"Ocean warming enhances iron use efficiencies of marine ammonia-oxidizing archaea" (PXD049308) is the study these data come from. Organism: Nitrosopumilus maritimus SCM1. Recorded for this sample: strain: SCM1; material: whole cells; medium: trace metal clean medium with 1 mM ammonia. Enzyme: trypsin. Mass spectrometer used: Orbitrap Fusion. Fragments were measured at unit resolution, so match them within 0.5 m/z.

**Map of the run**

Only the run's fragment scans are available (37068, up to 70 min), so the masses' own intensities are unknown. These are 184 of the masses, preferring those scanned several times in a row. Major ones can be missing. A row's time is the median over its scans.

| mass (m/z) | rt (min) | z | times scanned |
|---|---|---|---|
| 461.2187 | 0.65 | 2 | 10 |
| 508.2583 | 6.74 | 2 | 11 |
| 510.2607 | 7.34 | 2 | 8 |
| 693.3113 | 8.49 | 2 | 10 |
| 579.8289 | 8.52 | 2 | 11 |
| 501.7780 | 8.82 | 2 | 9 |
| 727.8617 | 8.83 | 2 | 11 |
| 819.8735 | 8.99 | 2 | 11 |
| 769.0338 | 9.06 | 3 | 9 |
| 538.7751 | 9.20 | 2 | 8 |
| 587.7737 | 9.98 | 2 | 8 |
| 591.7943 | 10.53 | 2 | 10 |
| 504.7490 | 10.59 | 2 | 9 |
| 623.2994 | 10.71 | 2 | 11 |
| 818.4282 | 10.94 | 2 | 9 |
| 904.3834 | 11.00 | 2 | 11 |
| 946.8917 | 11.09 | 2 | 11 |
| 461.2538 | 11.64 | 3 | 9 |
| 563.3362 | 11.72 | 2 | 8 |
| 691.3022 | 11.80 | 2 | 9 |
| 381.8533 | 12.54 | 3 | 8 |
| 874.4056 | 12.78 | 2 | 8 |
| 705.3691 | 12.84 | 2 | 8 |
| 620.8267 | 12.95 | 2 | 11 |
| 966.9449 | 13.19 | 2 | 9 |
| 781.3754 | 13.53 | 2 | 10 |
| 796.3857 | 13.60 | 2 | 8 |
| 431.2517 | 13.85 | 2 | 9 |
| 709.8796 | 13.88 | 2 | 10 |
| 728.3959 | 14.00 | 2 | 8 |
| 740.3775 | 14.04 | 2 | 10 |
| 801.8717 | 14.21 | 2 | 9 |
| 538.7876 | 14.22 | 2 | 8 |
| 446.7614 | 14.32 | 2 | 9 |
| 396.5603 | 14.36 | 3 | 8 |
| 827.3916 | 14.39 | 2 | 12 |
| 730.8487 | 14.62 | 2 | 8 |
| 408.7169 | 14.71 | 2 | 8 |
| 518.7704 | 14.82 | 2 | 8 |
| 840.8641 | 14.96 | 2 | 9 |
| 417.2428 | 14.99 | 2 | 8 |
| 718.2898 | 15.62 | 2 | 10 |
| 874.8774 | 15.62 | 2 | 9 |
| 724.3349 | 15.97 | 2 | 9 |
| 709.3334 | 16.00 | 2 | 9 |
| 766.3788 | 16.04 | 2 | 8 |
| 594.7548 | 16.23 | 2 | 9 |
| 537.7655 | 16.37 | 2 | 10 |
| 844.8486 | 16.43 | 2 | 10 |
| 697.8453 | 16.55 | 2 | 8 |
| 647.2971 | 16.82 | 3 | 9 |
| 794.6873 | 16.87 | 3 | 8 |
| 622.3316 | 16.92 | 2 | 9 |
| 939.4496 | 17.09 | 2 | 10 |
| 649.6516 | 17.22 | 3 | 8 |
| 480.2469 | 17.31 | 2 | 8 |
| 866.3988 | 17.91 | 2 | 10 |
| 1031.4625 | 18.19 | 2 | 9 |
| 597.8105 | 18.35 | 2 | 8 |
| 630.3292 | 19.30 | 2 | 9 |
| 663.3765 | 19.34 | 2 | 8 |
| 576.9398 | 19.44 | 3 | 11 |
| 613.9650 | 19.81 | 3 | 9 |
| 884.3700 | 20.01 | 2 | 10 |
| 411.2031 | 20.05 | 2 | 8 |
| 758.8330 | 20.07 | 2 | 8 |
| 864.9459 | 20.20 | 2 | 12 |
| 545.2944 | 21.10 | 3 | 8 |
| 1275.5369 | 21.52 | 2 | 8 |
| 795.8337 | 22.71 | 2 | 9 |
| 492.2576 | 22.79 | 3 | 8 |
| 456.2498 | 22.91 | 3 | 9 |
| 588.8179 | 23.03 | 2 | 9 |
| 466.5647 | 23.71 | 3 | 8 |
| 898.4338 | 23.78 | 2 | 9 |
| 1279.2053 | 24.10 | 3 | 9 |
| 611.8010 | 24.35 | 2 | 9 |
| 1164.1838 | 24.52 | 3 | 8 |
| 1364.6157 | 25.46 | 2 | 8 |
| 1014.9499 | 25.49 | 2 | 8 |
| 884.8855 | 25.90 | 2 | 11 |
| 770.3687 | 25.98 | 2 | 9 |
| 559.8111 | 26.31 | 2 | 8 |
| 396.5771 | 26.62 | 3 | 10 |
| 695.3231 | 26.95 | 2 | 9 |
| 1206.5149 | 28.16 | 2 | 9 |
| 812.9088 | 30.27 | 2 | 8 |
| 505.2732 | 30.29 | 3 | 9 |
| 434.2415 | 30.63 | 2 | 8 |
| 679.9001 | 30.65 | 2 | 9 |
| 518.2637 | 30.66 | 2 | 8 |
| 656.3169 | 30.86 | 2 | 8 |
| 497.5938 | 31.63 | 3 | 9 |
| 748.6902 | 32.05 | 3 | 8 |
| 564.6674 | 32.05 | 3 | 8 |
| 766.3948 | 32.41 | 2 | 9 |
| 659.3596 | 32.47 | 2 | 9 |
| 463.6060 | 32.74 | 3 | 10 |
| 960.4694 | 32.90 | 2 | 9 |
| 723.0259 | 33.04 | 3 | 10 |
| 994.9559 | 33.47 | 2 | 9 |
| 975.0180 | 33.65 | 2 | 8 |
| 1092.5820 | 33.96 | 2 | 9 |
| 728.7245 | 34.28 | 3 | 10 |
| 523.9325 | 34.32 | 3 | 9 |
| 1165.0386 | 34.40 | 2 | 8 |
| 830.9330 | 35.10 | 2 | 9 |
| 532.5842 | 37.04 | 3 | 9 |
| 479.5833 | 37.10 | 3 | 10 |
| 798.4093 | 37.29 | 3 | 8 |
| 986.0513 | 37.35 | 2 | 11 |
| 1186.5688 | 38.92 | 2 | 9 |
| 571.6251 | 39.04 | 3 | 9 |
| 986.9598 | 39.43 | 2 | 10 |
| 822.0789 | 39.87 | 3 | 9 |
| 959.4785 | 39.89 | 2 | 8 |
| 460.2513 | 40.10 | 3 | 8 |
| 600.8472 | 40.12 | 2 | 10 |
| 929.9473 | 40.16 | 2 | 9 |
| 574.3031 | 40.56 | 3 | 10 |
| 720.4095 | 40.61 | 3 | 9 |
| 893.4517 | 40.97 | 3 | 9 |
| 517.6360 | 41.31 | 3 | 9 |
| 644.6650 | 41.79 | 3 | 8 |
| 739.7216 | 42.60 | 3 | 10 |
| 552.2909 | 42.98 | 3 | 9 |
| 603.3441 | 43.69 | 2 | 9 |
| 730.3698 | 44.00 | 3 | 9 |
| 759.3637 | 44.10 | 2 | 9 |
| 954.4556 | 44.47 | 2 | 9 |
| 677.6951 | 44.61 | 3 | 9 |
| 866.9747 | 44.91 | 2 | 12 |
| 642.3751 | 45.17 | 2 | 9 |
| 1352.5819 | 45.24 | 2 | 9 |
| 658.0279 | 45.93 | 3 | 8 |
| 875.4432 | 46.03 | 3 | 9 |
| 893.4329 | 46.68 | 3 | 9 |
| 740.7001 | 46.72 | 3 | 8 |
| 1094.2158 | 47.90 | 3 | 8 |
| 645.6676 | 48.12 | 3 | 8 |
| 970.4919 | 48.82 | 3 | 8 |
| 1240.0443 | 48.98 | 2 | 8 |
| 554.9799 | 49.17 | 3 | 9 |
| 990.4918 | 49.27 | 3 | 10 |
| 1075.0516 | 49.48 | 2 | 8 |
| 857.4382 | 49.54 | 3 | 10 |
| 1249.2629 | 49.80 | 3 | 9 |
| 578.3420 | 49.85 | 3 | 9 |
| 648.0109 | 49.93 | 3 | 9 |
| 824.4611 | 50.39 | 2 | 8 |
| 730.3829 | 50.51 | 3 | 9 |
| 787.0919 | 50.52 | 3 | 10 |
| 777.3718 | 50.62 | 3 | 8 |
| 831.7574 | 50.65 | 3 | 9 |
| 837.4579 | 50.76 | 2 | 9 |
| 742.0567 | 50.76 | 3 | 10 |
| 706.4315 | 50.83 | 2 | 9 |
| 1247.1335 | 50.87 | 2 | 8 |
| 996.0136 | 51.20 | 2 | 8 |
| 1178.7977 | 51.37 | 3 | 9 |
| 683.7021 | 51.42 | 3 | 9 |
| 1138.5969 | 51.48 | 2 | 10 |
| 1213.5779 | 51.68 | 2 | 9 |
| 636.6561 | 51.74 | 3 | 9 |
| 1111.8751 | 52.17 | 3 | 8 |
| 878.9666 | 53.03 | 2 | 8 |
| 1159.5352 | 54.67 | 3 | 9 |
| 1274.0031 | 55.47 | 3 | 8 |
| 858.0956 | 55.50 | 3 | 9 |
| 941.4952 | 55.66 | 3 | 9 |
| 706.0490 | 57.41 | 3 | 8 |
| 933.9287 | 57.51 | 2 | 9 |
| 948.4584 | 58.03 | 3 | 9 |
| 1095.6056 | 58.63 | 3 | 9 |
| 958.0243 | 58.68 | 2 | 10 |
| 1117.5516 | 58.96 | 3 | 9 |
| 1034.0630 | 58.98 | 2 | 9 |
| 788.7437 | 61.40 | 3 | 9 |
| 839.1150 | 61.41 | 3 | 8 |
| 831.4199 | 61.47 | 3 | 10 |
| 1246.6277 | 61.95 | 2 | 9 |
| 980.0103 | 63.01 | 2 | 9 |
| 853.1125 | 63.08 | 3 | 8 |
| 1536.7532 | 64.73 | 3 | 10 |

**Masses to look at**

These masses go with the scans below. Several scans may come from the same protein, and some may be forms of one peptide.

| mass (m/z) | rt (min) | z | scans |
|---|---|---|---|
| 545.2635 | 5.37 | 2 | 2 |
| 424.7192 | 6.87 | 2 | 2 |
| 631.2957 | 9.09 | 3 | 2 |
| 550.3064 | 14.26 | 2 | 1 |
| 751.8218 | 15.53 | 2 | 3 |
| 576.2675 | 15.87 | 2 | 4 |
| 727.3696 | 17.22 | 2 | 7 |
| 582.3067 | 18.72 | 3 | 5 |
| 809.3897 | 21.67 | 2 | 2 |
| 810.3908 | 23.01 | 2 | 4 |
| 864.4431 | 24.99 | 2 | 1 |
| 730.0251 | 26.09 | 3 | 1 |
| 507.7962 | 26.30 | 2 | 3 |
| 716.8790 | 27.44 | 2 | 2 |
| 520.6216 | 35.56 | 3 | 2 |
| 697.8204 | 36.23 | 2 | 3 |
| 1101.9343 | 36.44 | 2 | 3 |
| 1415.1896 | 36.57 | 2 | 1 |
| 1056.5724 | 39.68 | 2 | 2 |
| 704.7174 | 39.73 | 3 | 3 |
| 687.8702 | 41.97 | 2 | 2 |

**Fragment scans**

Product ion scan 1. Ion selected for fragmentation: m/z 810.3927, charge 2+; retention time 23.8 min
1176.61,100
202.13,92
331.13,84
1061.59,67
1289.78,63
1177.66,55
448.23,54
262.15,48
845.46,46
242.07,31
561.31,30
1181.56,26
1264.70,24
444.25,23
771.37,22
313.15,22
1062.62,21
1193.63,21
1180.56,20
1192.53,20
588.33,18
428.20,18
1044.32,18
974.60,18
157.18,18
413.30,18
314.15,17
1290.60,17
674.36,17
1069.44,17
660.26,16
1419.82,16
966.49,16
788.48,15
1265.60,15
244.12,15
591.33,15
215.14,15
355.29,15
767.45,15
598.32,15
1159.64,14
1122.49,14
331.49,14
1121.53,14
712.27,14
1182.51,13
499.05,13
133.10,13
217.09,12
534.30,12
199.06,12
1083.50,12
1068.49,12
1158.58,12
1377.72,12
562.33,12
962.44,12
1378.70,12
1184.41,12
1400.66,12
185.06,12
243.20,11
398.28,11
Rank 1: NSEIDSEGNLLSVDK, 99%
Marked peaks: 185.06 [b_2-17], 202.13 [b_2], 244.12 [y_2-18], 262.15 [y_2], 313.15 [b_3-18], 331.13 [b_3], 444.25 [b_4], 448.23 [y_4], 561.31 [y_5], 562.33 [y_5 iso1], 674.36 [y_6], 788.48 [y_7], 845.46 [y_8], 974.60 [y_9], 1061.59 [y_10], 1062.62 [y_10 iso1], 1158.58 [y_11-18], 1176.61 [y_11], 1177.66 [y_11 iso1], 1289.78 [y_12], 1290.60 [y_12 iso1]

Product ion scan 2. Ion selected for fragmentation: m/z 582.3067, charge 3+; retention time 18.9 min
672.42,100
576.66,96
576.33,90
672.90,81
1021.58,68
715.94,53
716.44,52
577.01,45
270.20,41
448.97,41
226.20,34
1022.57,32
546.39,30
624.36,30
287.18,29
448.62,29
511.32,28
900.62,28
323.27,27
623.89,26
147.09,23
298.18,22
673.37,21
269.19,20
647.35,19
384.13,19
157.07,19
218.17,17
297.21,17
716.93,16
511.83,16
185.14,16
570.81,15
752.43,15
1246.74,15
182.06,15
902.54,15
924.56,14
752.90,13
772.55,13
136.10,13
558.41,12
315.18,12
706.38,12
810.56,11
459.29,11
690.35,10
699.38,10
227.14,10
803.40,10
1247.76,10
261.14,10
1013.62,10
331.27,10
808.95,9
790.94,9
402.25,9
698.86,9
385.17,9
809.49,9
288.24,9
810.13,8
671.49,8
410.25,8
Rank 1: QWSPPKPNYTSGALAK, 99%
Marked peaks: 136.10 [imm(Y)], 147.09 [y_1], 218.17 [y_2], 287.18 [a_2], 297.21 [b_2-18], 298.18 [b_2-17], 315.18 [b_2], 331.27 [y_3], 402.25 [y_4 or b_3], 448.97 [y_13^3+], 459.29 [y_5], 511.32 [y_10^2+], 546.39 [y_6], 576.66 [parent-18^3+], 623.89 [y_12^2+], 647.35 [y_7], 672.42 [y_13^2+ or b_12^2+], 698.86 [b_13-18^2+], 706.38 [b_6-18], 715.94 [y_14^2+], 790.94 [b_15-18^2+], 803.40 [b_7-18], 808.95 [y_15^2+], 810.56 [y_8], 924.56 [y_9], 1021.58 [y_10], 1022.57 [y_10 iso1], 1246.74 [y_12], 1247.76 [y_12 iso1]

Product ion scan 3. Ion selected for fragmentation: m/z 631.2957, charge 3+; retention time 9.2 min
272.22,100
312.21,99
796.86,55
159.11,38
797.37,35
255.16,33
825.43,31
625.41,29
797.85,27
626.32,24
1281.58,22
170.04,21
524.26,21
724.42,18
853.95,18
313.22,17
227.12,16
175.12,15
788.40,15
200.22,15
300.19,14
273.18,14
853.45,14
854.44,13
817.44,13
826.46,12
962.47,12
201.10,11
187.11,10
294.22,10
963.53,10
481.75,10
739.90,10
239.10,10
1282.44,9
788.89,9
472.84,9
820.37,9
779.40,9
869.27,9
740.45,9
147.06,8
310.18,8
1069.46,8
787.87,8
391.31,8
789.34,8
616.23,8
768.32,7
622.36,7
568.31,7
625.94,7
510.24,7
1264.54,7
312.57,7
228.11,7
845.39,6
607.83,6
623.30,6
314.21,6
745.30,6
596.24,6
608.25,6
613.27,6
Rank 1: WINNDDTAHTVTPDHR, 99%
Marked peaks: 159.11 [imm(W)], 175.12 [y_1], 272.22 [a_2], 294.22 [y_2-18], 300.19 [b_2], 312.21 [y_2], 472.84 [y_8-18^2+], 481.75 [y_8^2+], 510.24 [b_4-18], 524.26 [y_4], 608.25 [y_5-17], 616.23 [y_11-18^2+], 724.42 [y_6], 739.90 [y_13^2+], 787.87 [y_14-18^2+], 796.86 [y_14^2+], 825.43 [y_7], 826.46 [y_7 iso1], 853.45 [y_15^2+], 962.47 [y_8]

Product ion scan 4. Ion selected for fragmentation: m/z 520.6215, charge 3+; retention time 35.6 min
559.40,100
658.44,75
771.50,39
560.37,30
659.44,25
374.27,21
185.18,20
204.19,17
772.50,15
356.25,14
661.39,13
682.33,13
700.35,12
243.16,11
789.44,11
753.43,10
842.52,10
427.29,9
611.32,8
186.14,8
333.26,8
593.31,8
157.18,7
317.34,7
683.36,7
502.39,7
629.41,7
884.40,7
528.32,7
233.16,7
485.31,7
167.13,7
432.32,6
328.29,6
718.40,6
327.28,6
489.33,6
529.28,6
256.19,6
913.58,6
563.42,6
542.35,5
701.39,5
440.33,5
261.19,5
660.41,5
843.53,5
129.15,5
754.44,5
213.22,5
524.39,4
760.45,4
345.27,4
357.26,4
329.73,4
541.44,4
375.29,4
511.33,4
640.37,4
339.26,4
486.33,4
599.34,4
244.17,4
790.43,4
Rank 1: EMLATTAALVGQGLGK, 99%
Marked peaks: 129.15 [y_1-18], 204.19 [y_2], 233.16 [a_2], 243.16 [b_2-18], 261.19 [b_2], 317.34 [y_3], 356.25 [b_3-18 or y_4-18], 374.27 [y_4 or b_3], 427.29 [b_4-18], 485.31 [y_5-17], 502.39 [y_5], 528.32 [b_5-18], 542.35 [y_6-17], 559.40 [y_6], 560.37 [y_6 iso1], 629.41 [b_6-18], 658.44 [y_7], 659.44 [y_7 iso1], 700.35 [b_7-18], 701.39 [b_7-18 iso1], 718.40 [b_7], 771.50 [y_8], 772.50 [y_8 iso1], 789.44 [b_8], 790.43 [b_8 iso1], 842.52 [y_9], 843.53 [y_9 iso1], 913.58 [y_10]

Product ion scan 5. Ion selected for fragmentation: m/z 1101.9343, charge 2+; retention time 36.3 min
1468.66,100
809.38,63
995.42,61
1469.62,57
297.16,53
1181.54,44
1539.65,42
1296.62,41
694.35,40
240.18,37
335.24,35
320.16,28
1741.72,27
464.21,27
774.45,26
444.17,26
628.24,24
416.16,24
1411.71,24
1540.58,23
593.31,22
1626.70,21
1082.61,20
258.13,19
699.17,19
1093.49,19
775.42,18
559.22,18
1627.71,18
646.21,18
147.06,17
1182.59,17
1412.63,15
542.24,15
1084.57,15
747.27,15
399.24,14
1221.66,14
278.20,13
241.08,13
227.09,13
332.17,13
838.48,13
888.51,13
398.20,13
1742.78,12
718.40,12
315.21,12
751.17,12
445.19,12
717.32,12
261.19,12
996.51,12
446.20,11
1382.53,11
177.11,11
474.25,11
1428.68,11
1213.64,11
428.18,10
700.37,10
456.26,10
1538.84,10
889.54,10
Rank 1: EQGFDSAGDDWWDTEEGMK, 99%
Marked peaks: 147.06 [y_1], 240.18 [b_2-18], 258.13 [b_2], 261.19 [y_2-17], 278.20 [y_2], 297.16 [b_3-18], 315.21 [b_3], 335.24 [y_3], 444.17 [b_4-18], 464.21 [y_4], 559.22 [b_5-18], 593.31 [y_5], 646.21 [b_6-18], 694.35 [y_6], 717.32 [b_7-18], 718.40 [b_7-17], 774.45 [b_8-18], 809.38 [y_7], 995.42 [y_8], 996.51 [y_8 iso1], 1181.54 [y_9], 1182.59 [y_9 iso1], 1296.62 [y_10], 1411.71 [y_11], 1412.63 [y_11 iso1], 1468.66 [y_12], 1469.62 [y_12 iso1], 1539.65 [y_13], 1540.58 [y_13 iso1], 1626.70 [y_14], 1627.71 [y_14 iso1], 1741.72 [y_15], 1742.78 [y_15 iso1]

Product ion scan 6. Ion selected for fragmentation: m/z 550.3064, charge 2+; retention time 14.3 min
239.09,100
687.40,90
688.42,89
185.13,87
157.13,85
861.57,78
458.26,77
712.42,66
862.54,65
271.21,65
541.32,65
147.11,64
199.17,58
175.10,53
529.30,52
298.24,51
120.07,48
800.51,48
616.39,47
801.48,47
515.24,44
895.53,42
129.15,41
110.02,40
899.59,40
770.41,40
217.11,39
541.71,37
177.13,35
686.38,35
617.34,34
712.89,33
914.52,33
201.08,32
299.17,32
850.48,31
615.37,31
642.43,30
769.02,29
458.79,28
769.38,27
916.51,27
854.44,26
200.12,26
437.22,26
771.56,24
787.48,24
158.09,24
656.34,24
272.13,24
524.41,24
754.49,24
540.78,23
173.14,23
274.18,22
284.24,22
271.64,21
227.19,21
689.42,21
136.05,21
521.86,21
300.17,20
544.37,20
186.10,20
Rank 1: ALQMDIRPR, 99%
Marked peaks: 157.13 [a_2 or y_1-18], 175.10 [y_1], 185.13 [b_2], 271.21 [y_4^2+], 458.26 [y_7^2+], 524.41 [y_4-17], 656.34 [y_5], 769.38 [y_6-18], 787.48 [y_6]

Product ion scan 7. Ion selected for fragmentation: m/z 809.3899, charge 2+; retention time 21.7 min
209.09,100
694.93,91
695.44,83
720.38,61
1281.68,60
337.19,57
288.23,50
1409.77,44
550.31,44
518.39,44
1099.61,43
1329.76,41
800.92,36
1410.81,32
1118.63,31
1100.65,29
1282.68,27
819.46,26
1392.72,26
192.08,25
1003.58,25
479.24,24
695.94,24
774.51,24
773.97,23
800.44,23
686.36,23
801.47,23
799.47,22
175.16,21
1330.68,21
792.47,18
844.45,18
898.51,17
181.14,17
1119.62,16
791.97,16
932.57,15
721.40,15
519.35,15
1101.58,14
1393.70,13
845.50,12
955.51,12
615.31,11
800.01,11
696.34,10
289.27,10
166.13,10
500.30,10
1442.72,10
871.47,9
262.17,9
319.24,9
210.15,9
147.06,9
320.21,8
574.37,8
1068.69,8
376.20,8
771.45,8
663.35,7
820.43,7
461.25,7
Rank 1: AHQYDALVGIAGC(cam)DK, 99%
Marked peaks: 147.06 [y_1], 181.14 [a_2], 192.08 [b_2-17], 209.09 [b_2], 262.17 [y_2], 319.24 [b_3-18], 337.19 [b_3], 461.25 [y_4-18], 479.24 [y_4], 500.30 [b_4], 550.31 [y_5], 615.31 [b_5], 663.35 [y_6], 686.36 [b_6], 720.38 [y_7], 721.40 [y_7 iso1], 771.45 [a_7], 773.97 [y_14^2+], 799.47 [b_7], 800.44 [parent-18^2+], 819.46 [y_8], 820.43 [y_8 iso1], 898.51 [b_8], 932.57 [y_9], 955.51 [b_9], 1003.58 [y_10], 1068.69 [b_10], 1118.63 [y_11], 1119.62 [y_11 iso1], 1281.68 [y_12], 1282.68 [y_12 iso1], 1392.72 [y_13-17], 1393.70 [y_13-17 iso1], 1409.77 [y_13], 1410.81 [y_13 iso1]

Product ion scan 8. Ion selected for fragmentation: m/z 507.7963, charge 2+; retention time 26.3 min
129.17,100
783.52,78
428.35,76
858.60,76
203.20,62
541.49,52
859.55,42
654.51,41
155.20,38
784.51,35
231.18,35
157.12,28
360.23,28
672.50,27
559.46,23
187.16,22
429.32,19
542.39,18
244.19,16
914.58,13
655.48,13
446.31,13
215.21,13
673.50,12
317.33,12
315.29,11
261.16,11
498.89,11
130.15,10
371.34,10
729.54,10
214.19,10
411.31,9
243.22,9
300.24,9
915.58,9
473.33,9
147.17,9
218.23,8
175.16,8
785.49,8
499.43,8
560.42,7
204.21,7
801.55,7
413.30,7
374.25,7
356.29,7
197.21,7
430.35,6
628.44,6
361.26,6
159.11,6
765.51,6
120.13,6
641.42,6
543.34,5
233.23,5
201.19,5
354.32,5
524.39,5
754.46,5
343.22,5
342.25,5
Rank 1: GVGEILEVAK, 99%
Marked peaks: 129.17 [a_2], 147.17 [y_1], 157.12 [b_2], 197.21 [b_3-17], 201.19 [y_2-17], 214.19 [b_3], 218.23 [y_2], 300.24 [y_3-17], 315.29 [a_4], 317.33 [y_3], 343.22 [b_4], 428.35 [y_4-18 or a_5], 446.31 [y_4], 498.89 [parent-18^2+], 559.46 [y_5], 560.42 [y_5 iso1], 672.50 [y_6], 673.50 [y_6 iso1], 801.55 [y_7], 858.60 [y_8], 859.55 [y_8 iso1]

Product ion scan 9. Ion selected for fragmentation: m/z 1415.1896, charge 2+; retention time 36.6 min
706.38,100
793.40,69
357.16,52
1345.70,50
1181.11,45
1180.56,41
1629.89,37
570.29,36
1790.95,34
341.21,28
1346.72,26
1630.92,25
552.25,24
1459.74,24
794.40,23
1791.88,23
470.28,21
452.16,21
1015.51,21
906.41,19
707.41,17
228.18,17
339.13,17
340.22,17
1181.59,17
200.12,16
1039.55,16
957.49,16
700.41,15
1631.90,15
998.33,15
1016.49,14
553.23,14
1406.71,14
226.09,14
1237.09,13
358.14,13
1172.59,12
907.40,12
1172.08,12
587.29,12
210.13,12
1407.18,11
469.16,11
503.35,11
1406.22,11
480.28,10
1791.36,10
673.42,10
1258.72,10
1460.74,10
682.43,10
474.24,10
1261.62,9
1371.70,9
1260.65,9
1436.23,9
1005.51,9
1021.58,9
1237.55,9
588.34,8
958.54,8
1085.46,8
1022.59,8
Rank 1: QVEIPQDQTPAYNPENVLSPEFEGK, 90%
Marked peaks: 200.12 [a_2], 210.13 [b_2-18], 228.18 [b_2], 339.13 [b_3-18], 357.16 [b_3], 358.14 [b_3 iso1], 470.28 [b_4], 480.28 [y_4], 673.42 [y_12^2+], 706.38 [y_6], 707.41 [y_6 iso1], 793.40 [y_7], 794.40 [y_7 iso1], 906.41 [y_8], 907.40 [y_8 iso1], 1005.51 [y_9], 1021.58 [b_9-18], 1039.55 [b_9], 1180.56 [y_21^2+], 1237.09 [y_22^2+], 1345.70 [y_12], 1346.72 [y_12 iso1], 1406.22 [parent-18^2+], 1459.74 [y_13], 1460.74 [y_13 iso1], 1790.95 [y_16]

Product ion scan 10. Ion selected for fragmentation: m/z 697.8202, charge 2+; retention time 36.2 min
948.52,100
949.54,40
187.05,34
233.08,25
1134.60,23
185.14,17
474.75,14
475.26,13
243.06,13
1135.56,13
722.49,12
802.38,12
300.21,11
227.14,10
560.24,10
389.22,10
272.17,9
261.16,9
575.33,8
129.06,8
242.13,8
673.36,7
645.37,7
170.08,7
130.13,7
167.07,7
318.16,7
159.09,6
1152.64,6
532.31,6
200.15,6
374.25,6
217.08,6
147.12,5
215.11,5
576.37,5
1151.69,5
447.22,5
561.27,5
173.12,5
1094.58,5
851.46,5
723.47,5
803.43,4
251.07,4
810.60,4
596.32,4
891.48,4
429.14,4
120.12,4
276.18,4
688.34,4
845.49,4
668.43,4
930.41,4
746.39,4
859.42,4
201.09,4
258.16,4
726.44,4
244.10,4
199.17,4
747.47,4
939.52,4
Rank 1: EMGEPEFWLEK, 99%
Marked peaks: 120.12 [imm(F)], 129.06 [y_1-18], 147.12 [y_1], 159.09 [imm(W)], 233.08 [a_2], 243.06 [b_2-18], 258.16 [y_2-18], 261.16 [b_2], 276.18 [y_2], 300.21 [b_3-18], 318.16 [b_3], 389.22 [y_3], 429.14 [b_4-18], 447.22 [b_4], 474.75 [y_7^2+], 575.33 [y_4], 673.36 [b_6], 722.49 [y_5], 723.47 [y_5 iso1], 802.38 [b_7-18], 803.43 [b_7-18 iso1], 851.46 [y_6], 948.52 [y_7], 949.54 [y_7 iso1], 1134.60 [y_9], 1135.56 [y_9 iso1]

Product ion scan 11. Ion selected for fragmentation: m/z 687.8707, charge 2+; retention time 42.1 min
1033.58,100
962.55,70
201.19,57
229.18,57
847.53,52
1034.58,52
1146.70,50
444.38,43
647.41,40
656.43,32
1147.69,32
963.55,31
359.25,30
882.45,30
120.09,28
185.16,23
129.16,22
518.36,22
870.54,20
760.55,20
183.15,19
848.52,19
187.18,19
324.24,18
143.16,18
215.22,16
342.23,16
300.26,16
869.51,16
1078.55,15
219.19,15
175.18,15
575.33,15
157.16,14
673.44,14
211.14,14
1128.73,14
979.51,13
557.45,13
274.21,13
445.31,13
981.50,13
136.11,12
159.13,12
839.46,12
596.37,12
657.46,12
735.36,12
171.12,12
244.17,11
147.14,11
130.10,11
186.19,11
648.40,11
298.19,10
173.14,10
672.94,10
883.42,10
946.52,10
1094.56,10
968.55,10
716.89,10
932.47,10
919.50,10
Rank 1: EVIADSIELMVR, 99%
Marked peaks: 157.16 [y_1-18], 175.18 [y_1], 201.19 [a_2], 211.14 [b_2-18], 229.18 [b_2], 274.21 [y_2], 324.24 [b_3-18], 342.23 [b_3], 518.36 [y_4], 647.41 [y_5], 648.40 [y_5 iso1], 760.55 [y_6], 839.46 [b_8-18], 847.53 [y_7], 848.52 [y_7 iso1], 962.55 [y_8], 963.55 [y_8 iso1], 1033.58 [y_9], 1034.58 [y_9 iso1], 1146.70 [y_10], 1147.69 [y_10 iso1]

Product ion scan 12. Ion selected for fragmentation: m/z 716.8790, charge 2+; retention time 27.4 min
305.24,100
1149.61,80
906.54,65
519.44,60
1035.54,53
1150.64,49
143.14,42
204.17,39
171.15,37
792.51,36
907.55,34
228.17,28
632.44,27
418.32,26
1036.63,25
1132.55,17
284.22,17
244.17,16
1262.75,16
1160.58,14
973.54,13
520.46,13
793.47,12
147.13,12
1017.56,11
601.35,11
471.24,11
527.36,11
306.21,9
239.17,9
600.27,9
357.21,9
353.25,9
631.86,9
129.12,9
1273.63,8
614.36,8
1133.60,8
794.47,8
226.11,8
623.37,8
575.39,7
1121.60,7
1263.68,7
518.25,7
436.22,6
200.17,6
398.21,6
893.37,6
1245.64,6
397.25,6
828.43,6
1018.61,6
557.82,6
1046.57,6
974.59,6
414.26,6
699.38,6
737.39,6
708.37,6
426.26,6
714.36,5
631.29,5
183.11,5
Rank 1: GLLNENC(cam)ITITGK, 99%
Marked peaks: 129.12 [y_1-18], 143.14 [a_2], 147.13 [y_1], 171.15 [b_2], 204.17 [y_2], 284.22 [b_3], 305.24 [y_3], 398.21 [b_4], 418.32 [y_4], 518.25 [y_9^2+], 519.44 [y_5], 520.46 [y_5 iso1], 527.36 [b_5], 575.39 [y_10^2+], 614.36 [y_6-18], 623.37 [b_6-18], 631.86 [y_11^2+], 632.44 [y_6], 792.51 [y_7], 793.47 [y_7 iso1], 906.54 [y_8], 907.55 [y_8 iso1], 1017.56 [y_9-18], 1035.54 [y_9], 1036.63 [y_9 iso1], 1132.55 [y_10-17], 1133.60 [y_10-17 iso1], 1149.61 [y_10], 1150.64 [y_10 iso1], 1245.64 [y_11-17], 1262.75 [y_11], 1263.68 [y_11 iso1]

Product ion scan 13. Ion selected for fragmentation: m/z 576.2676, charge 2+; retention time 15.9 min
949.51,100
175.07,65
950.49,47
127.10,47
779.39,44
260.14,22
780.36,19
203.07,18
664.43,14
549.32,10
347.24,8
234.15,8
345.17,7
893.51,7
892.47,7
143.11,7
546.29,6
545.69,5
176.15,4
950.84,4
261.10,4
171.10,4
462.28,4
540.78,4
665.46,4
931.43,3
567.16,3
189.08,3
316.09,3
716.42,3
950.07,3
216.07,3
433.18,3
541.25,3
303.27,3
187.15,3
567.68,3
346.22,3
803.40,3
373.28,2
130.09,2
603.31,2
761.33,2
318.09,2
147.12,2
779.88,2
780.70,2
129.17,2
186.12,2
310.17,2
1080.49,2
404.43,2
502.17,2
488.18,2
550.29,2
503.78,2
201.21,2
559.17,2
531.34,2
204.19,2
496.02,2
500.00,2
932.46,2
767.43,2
Rank 1: AMGLDDSDLSK, 99%
Marked peaks: 129.17 [y_1-18], 130.09 [y_1-17], 147.12 [y_1], 175.07 [a_2], 186.12 [b_2-17], 203.07 [b_2], 216.07 [y_2-18], 234.15 [y_2], 260.14 [b_3], 345.17 [a_4], 347.24 [y_3], 373.28 [b_4], 462.28 [y_4], 531.34 [y_5-18], 540.78 [y_10^2+], 549.32 [y_5], 550.29 [y_5 iso1], 603.31 [b_6], 664.43 [y_6], 665.46 [y_6 iso1], 761.33 [y_7-18], 779.39 [y_7], 892.47 [y_8], 931.43 [y_9-18], 949.51 [y_9]

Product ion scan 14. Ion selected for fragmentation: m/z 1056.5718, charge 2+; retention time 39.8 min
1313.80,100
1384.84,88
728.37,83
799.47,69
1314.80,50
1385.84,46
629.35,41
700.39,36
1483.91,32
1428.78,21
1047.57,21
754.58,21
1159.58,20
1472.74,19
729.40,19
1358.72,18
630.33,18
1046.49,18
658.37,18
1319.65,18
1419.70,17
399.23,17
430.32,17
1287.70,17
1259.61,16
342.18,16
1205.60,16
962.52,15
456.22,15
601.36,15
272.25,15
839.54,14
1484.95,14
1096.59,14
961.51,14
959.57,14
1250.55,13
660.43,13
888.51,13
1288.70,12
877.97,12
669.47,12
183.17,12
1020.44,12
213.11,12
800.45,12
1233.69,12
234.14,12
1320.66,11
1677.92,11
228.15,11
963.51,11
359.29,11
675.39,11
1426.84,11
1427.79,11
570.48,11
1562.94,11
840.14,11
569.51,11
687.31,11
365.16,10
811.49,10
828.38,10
Rank 1: GFMVGHVAPEAYVGGPIALVK, 99%
Marked peaks: 228.15 [y_2-18], 359.29 [y_3], 430.32 [y_4], 601.36 [a_6], 629.35 [b_6], 630.33 [b_6 iso1], 700.39 [a_7], 728.37 [b_7], 729.40 [b_7 iso1], 754.58 [y_8], 799.47 [b_8], 800.45 [b_8 iso1], 839.54 [y_17^2+], 1047.57 [parent-18^2+], 1096.59 [b_11], 1259.61 [b_12], 1313.80 [y_13], 1314.80 [y_13 iso1], 1358.72 [b_13], 1384.84 [y_14], 1385.84 [y_14 iso1], 1472.74 [b_15], 1483.91 [y_15], 1484.95 [y_15 iso1], 1677.92 [y_17]

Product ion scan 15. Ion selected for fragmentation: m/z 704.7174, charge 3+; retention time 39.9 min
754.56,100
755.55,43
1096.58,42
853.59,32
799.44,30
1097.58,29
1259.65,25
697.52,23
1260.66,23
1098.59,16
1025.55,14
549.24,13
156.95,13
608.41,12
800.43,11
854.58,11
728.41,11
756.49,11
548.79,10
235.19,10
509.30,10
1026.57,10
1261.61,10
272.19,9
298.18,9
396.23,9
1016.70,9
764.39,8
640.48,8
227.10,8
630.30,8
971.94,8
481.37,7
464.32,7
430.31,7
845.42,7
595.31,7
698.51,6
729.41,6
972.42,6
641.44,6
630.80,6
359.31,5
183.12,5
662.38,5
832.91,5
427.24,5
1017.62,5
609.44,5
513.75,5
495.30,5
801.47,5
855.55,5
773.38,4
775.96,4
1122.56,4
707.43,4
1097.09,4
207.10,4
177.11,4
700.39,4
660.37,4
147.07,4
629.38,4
The same neutral mass as scan 14, in a different charge state and at about the same time. Recurring here: scan 14's b_6, b_7, b_8, b_11, b_12, y_3, y_4 and y_8.
Rank 1: GFMVGHVAPEAYVGGPIALVK, 99%
Marked peaks: 147.07 [y_1], 177.11 [a_2], 272.19 [y_5^2+], 359.31 [y_3], 430.31 [y_4], 464.32 [a_5], 509.30 [y_10^2+], 549.24 [b_11^2+], 629.38 [b_6], 630.30 [b_12^2+], 640.48 [y_6], 697.52 [y_7], 698.51 [y_7 iso1], 728.41 [b_7], 729.41 [b_7 iso1], 754.56 [y_8], 755.55 [y_8 iso1], 799.44 [b_8], 800.43 [b_8 iso1], 853.59 [y_9], 854.58 [y_9 iso1], 1016.70 [y_10], 1017.62 [y_10 iso1], 1025.55 [b_10], 1026.57 [b_10 iso1], 1096.58 [b_11], 1259.65 [b_12], 1260.66 [b_12 iso1]

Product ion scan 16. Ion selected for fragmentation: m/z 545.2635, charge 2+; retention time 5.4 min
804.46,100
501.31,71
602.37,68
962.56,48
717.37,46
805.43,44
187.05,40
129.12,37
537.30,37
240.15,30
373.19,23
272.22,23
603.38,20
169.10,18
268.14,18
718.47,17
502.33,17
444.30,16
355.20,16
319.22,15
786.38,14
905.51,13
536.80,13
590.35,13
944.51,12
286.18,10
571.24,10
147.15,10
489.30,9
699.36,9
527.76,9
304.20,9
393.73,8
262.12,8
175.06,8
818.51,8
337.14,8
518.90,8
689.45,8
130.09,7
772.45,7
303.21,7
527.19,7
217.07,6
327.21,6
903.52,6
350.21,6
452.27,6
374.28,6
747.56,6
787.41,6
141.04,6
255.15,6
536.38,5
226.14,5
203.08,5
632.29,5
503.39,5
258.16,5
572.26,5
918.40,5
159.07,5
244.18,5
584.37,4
Rank 1: EGVSDTGATPR, 99%
Marked peaks: 159.07 [a_2], 169.10 [b_2-18], 175.06 [y_1], 187.05 [b_2], 255.15 [y_2-17], 258.16 [a_3], 268.14 [b_3-18], 272.22 [y_2], 286.18 [b_3], 355.20 [b_4-18 or y_3-18], 373.19 [b_4 or y_3], 393.73 [y_8-18^2+], 444.30 [y_4], 452.27 [y_9^2+], 501.31 [y_5], 502.33 [y_5 iso1], 536.38 [parent-18^2+], 571.24 [b_6-18], 572.26 [b_6-18 iso1], 584.37 [y_6-18], 602.37 [y_6], 603.38 [y_6 iso1], 699.36 [b_8-18 or y_7-18], 717.37 [y_7], 718.47 [y_7 iso1], 786.38 [y_8-18], 804.46 [y_8], 805.43 [y_8 iso1], 818.51 [b_9], 903.52 [y_9]

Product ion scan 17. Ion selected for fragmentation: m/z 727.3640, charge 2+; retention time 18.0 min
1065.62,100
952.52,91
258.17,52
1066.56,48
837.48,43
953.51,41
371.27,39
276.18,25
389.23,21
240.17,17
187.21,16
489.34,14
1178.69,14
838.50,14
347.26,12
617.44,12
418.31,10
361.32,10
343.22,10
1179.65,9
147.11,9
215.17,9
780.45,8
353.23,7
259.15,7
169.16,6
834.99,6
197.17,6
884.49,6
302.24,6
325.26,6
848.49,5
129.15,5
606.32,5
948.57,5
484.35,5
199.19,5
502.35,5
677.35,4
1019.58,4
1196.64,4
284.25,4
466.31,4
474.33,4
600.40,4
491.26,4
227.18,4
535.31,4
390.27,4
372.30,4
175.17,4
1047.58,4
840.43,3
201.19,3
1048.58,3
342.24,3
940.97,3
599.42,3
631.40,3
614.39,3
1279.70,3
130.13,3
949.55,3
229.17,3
Rank 1: VAMVTDGRFSGGTR, 99%
Marked peaks: 175.17 [y_1], 258.17 [y_2-18], 276.18 [y_2], 284.25 [b_3-18], 302.24 [b_3], 390.27 [y_4], 474.33 [a_5], 484.35 [b_5-18], 489.34 [b_9^2+], 502.35 [b_5], 599.42 [b_6-18], 606.32 [y_6-18], 617.44 [b_6], 780.45 [y_7], 837.48 [y_8], 838.50 [y_8 iso1], 952.52 [y_9], 953.51 [y_9 iso1], 1047.58 [b_10-17], 1178.69 [b_12], 1179.65 [b_12 iso1], 1279.70 [b_13]

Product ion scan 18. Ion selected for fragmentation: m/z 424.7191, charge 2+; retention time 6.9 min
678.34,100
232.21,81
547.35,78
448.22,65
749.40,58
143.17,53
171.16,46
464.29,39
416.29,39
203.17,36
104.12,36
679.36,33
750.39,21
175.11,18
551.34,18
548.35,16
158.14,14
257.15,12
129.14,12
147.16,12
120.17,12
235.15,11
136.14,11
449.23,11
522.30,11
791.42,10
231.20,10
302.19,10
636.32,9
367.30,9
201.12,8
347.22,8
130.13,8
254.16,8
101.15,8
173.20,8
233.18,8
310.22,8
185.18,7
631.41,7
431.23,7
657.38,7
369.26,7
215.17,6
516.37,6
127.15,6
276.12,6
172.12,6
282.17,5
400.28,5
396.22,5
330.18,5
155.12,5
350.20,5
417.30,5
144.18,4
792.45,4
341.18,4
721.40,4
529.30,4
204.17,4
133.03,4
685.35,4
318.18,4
Compared with scan 17, this peptide measures about 605.29 Da lighter. The peaks in common include that scan's b_3 and y_1. Moved by the same mass: that scan's y_8 to 232.21 (y_2 here), y_9 to 347.22 (y_3 here).
Rank 1: VAMVTDGR, 99%
Marked peaks: 104.12 [imm(M)], 143.17 [a_2], 158.14 [y_1-17], 171.16 [b_2], 175.11 [y_1], 215.17 [y_2-17], 232.21 [y_2], 302.19 [b_3], 330.18 [y_3-17], 347.22 [y_3], 431.23 [y_4-17], 448.22 [y_4], 449.23 [y_4 iso1], 529.30 [y_5-18], 547.35 [y_5], 548.35 [y_5 iso1], 678.34 [y_6], 679.36 [y_6 iso1], 749.40 [y_7], 750.39 [y_7 iso1]

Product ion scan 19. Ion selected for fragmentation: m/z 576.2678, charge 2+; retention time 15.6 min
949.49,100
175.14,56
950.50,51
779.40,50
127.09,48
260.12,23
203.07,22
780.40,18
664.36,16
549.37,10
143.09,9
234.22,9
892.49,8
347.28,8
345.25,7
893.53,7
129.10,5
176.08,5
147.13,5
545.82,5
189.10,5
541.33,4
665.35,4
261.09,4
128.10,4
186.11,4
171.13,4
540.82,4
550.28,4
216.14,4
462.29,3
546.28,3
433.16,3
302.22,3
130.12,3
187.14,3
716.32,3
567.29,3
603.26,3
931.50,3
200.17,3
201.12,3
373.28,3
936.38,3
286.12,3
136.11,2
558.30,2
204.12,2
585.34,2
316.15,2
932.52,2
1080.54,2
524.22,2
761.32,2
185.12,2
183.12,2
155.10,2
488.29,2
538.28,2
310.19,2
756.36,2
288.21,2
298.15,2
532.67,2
Same precursor as scan 13 and at about the same time. The peaks in common include that scan's y_3, y_4, y_5, y_6, y_7, y_8, y_9 and y_10^2+.
Rank 1: AMGLDDSDLSK, 99%
Marked peaks: 129.10 [y_1-18], 147.13 [y_1], 175.14 [a_2], 185.12 [b_2-18], 203.07 [b_2], 216.14 [y_2-18], 234.22 [y_2], 260.12 [b_3], 345.25 [a_4], 347.28 [y_3], 373.28 [b_4], 462.29 [y_4], 488.29 [b_5], 540.82 [y_10^2+], 549.37 [y_5], 550.28 [y_5 iso1], 567.29 [parent-18^2+], 585.34 [b_6-18], 603.26 [b_6], 664.36 [y_6], 665.35 [y_6 iso1], 761.32 [y_7-18], 779.40 [y_7], 780.40 [y_7 iso1], 892.49 [y_8], 931.50 [y_9-18], 949.49 [y_9], 950.50 [y_9 iso1], 1080.54 [y_10]

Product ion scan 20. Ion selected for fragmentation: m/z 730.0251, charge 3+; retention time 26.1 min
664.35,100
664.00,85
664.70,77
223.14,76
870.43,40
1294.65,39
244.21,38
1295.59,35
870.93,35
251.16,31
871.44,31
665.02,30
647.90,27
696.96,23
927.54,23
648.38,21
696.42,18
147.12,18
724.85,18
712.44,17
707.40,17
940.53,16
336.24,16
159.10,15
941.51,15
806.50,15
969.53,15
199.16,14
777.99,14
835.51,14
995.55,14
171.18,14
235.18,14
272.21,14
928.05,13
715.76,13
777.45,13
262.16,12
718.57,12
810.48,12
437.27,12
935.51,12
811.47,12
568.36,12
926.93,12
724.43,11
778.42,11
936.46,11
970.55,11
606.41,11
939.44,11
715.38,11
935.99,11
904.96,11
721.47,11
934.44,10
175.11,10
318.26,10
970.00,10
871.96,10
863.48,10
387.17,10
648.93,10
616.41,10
Rank 1: TPHIADMKPGGNYVMNSLDK, 99%
Marked peaks: 147.12 [y_1], 171.18 [a_2], 199.16 [b_2], 244.21 [y_2-18], 262.16 [y_2], 318.26 [b_6^2+ or b_3-18], 336.24 [b_3], 647.90 [y_12^2+], 664.35 [y_18^3+], 707.40 [y_6], 724.43 [parent-18^3+], 777.45 [y_14^2+], 806.50 [y_7], 870.43 [y_16^2+], 926.93 [y_17^2+], 969.53 [y_8], 995.55 [y_18^2+], 1294.65 [y_12], 1295.59 [y_12 iso1]

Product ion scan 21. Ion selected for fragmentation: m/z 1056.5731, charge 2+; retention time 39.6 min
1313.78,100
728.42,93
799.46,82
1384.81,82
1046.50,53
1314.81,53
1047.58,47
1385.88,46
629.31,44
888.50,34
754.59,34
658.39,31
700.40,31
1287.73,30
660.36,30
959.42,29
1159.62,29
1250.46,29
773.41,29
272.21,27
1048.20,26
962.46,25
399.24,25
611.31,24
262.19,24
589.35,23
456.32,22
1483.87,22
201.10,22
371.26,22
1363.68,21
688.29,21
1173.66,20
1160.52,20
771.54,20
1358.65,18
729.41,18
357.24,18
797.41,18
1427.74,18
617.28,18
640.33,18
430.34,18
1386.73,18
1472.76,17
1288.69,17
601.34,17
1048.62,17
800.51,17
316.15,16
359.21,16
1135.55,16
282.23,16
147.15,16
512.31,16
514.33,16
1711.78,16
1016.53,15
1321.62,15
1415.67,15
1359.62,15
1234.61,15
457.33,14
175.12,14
The same neutral mass as scan 15, in a different charge state and at about the same time. Shared peaks include that scan's b_6, b_7, b_8, y_1, y_3, y_4, y_8 and y_10.
Rank 1: GFMVGHVAPEAYVGGPIALVK, 99%
Marked peaks: 147.15 [y_1], 359.21 [y_3], 430.34 [y_4], 601.34 [a_6], 611.31 [b_6-18], 629.31 [b_6], 700.40 [a_7], 728.42 [b_7], 729.41 [b_7 iso1], 754.59 [y_8], 771.54 [a_8], 799.46 [b_8], 800.51 [b_8 iso1], 1016.53 [y_10], 1313.78 [y_13], 1314.81 [y_13 iso1], 1358.65 [b_13], 1359.62 [b_13 iso1], 1384.81 [y_14], 1385.88 [y_14 iso1], 1415.67 [b_14], 1472.76 [b_15], 1483.87 [y_15]

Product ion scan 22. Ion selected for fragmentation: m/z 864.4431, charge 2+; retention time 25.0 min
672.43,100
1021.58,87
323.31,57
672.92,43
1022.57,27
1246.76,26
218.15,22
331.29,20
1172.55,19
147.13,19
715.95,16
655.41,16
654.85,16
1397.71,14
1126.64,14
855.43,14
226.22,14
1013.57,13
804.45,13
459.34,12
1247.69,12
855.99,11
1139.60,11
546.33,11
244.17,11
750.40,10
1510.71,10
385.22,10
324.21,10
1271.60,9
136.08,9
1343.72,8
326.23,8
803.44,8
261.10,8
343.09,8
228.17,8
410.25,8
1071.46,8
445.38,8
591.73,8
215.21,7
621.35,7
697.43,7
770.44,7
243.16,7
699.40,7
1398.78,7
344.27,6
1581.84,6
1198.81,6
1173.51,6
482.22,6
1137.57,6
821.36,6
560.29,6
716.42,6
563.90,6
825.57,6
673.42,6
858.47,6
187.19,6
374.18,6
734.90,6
Compared with scan 2, this peptide measures about 17.03 Da lighter. Recurring here: scan 2's y_1, y_2, y_3, y_5, y_6, y_10, y_12 and y_14^2+.
Rank 1: (pyro)-QWSPPKPNYTSGALAK, 99%
Marked peaks: 136.08 [imm(Y)], 147.13 [y_1], 218.15 [y_2], 331.29 [y_3], 385.22 [b_3], 459.34 [y_5], 482.22 [b_4], 546.33 [y_6], 672.43 [y_13^2+], 699.40 [b_13^2+], 715.95 [y_14^2+], 804.45 [b_7], 855.43 [parent-18^2+], 1021.58 [y_10], 1022.57 [y_10 iso1], 1246.76 [y_12], 1247.69 [y_12 iso1], 1343.72 [y_13], 1397.71 [b_13], 1398.78 [b_13 iso1], 1510.71 [b_14], 1581.84 [b_15]

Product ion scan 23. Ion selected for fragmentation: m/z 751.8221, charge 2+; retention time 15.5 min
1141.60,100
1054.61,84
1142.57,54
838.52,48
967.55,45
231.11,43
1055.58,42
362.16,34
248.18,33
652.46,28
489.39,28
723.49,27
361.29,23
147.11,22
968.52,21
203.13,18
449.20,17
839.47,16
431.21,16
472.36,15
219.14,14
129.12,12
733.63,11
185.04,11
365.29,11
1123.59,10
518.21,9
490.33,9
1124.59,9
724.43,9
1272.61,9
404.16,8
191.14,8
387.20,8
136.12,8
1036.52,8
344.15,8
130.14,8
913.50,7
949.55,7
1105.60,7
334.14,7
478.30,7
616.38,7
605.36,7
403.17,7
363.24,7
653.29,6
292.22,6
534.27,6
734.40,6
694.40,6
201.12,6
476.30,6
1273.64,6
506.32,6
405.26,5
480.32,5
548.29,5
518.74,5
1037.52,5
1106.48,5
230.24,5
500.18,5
Rank 1: DDMSSEDAYQITK, 99%
Marked peaks: 129.12 [y_1-18], 136.12 [imm(Y)], 147.11 [y_1], 203.13 [a_2], 230.24 [y_2-18], 231.11 [b_2], 248.18 [y_2], 334.14 [a_3], 344.15 [b_3-18], 361.29 [y_3], 362.16 [b_3], 363.24 [b_3 iso1], 431.21 [b_4-18], 449.20 [b_4], 472.36 [y_4-17], 489.39 [y_4], 490.33 [y_4 iso1], 518.21 [b_5-18], 652.46 [y_5], 653.29 [y_5 iso1], 694.40 [y_12^2+], 723.49 [y_6], 724.43 [y_6 iso1], 838.52 [y_7], 839.47 [y_7 iso1], 949.55 [y_8-18], 967.55 [y_8], 968.52 [y_8 iso1], 1036.52 [y_9-18], 1054.61 [y_9], 1055.58 [y_9 iso1], 1123.59 [y_10-18], 1141.60 [y_10], 1142.57 [y_10 iso1], 1272.61 [y_11], 1273.64 [y_11 iso1]

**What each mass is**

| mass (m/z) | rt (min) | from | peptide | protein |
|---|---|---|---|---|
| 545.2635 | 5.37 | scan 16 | EGVSDTGATPR | ilvD |
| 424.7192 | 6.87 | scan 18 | VAMVTDGR | ilvD |
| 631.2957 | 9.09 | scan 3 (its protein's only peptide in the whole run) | WINNDDTAHTVTPDHR | Blue (Type 1) copper domain protein (A9A4Y4) (rests on one peptide) |
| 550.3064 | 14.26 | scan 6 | ALQMDIRPR | ilvD |
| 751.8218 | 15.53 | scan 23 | DDMSSEDAYQITK | cmk |
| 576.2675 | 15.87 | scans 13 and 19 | AMGLDDSDLSK | ilvD |
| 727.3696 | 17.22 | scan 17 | VAMVTDGRFSGGTR | ilvD |
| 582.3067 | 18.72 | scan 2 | QWSPPKPNYTSGALAK | ilvD |
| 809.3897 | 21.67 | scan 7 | AHQYDALVGIAGC(cam)DK | ilvD |
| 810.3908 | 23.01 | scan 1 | NSEIDSEGNLLSVDK | coaD |
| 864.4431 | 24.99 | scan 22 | (pyro)-QWSPPKPNYTSGALAK | ilvD |
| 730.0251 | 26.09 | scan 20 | TPHIADMKPGGNYVMNSLDK | ilvD |
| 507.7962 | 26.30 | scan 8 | GVGEILEVAK | Uncharacterized protein (A9A332) |
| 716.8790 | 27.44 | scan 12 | GLLNENC(cam)ITITGK | ilvD |
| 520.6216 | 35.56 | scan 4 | EMLATTAALVGQGLGK | ilvD |
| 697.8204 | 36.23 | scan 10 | EMGEPEFWLEK | Uncharacterized protein (A9A332) |
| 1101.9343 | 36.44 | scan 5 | EQGFDSAGDDWWDTEEGMK | cmk |
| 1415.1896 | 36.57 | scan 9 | QVEIPQDQTPAYNPENVLSPEFEGK | Uncharacterized protein (A9A332) |
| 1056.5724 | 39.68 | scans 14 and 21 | GFMVGHVAPEAYVGGPIALVK | ilvD |
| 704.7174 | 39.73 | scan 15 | GFMVGHVAPEAYVGGPIALVK | ilvD |
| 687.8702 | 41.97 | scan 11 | EVIADSIELMVR | ilvD |

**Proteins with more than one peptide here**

- Scans 2, 4, 6, 7, 11, 12, 13, 14, 15, 16, 17, 18, 19, 20, 21 and 22: 12 peptides of Dihydroxy-acid dehydratase (ilvD, A9A271). These scans cover residues 24-34, 62-72, 98-124, 241-249, 300-319, 334-346, 445-460, 462-496 and 525-540 of its 558 residues.
- Scans 5 and 23: 2 peptides of Cytidylate kinase (cmk, A9A5A2). These scans cover residues 43-61 and 123-135 of its 186 residues.
- Scans 8, 9 and 10: 3 peptides of Uncharacterized protein (Nmar_0264, A9A332). These scans cover residues 120-130, 150-174 and 180-189 of its 243 residues.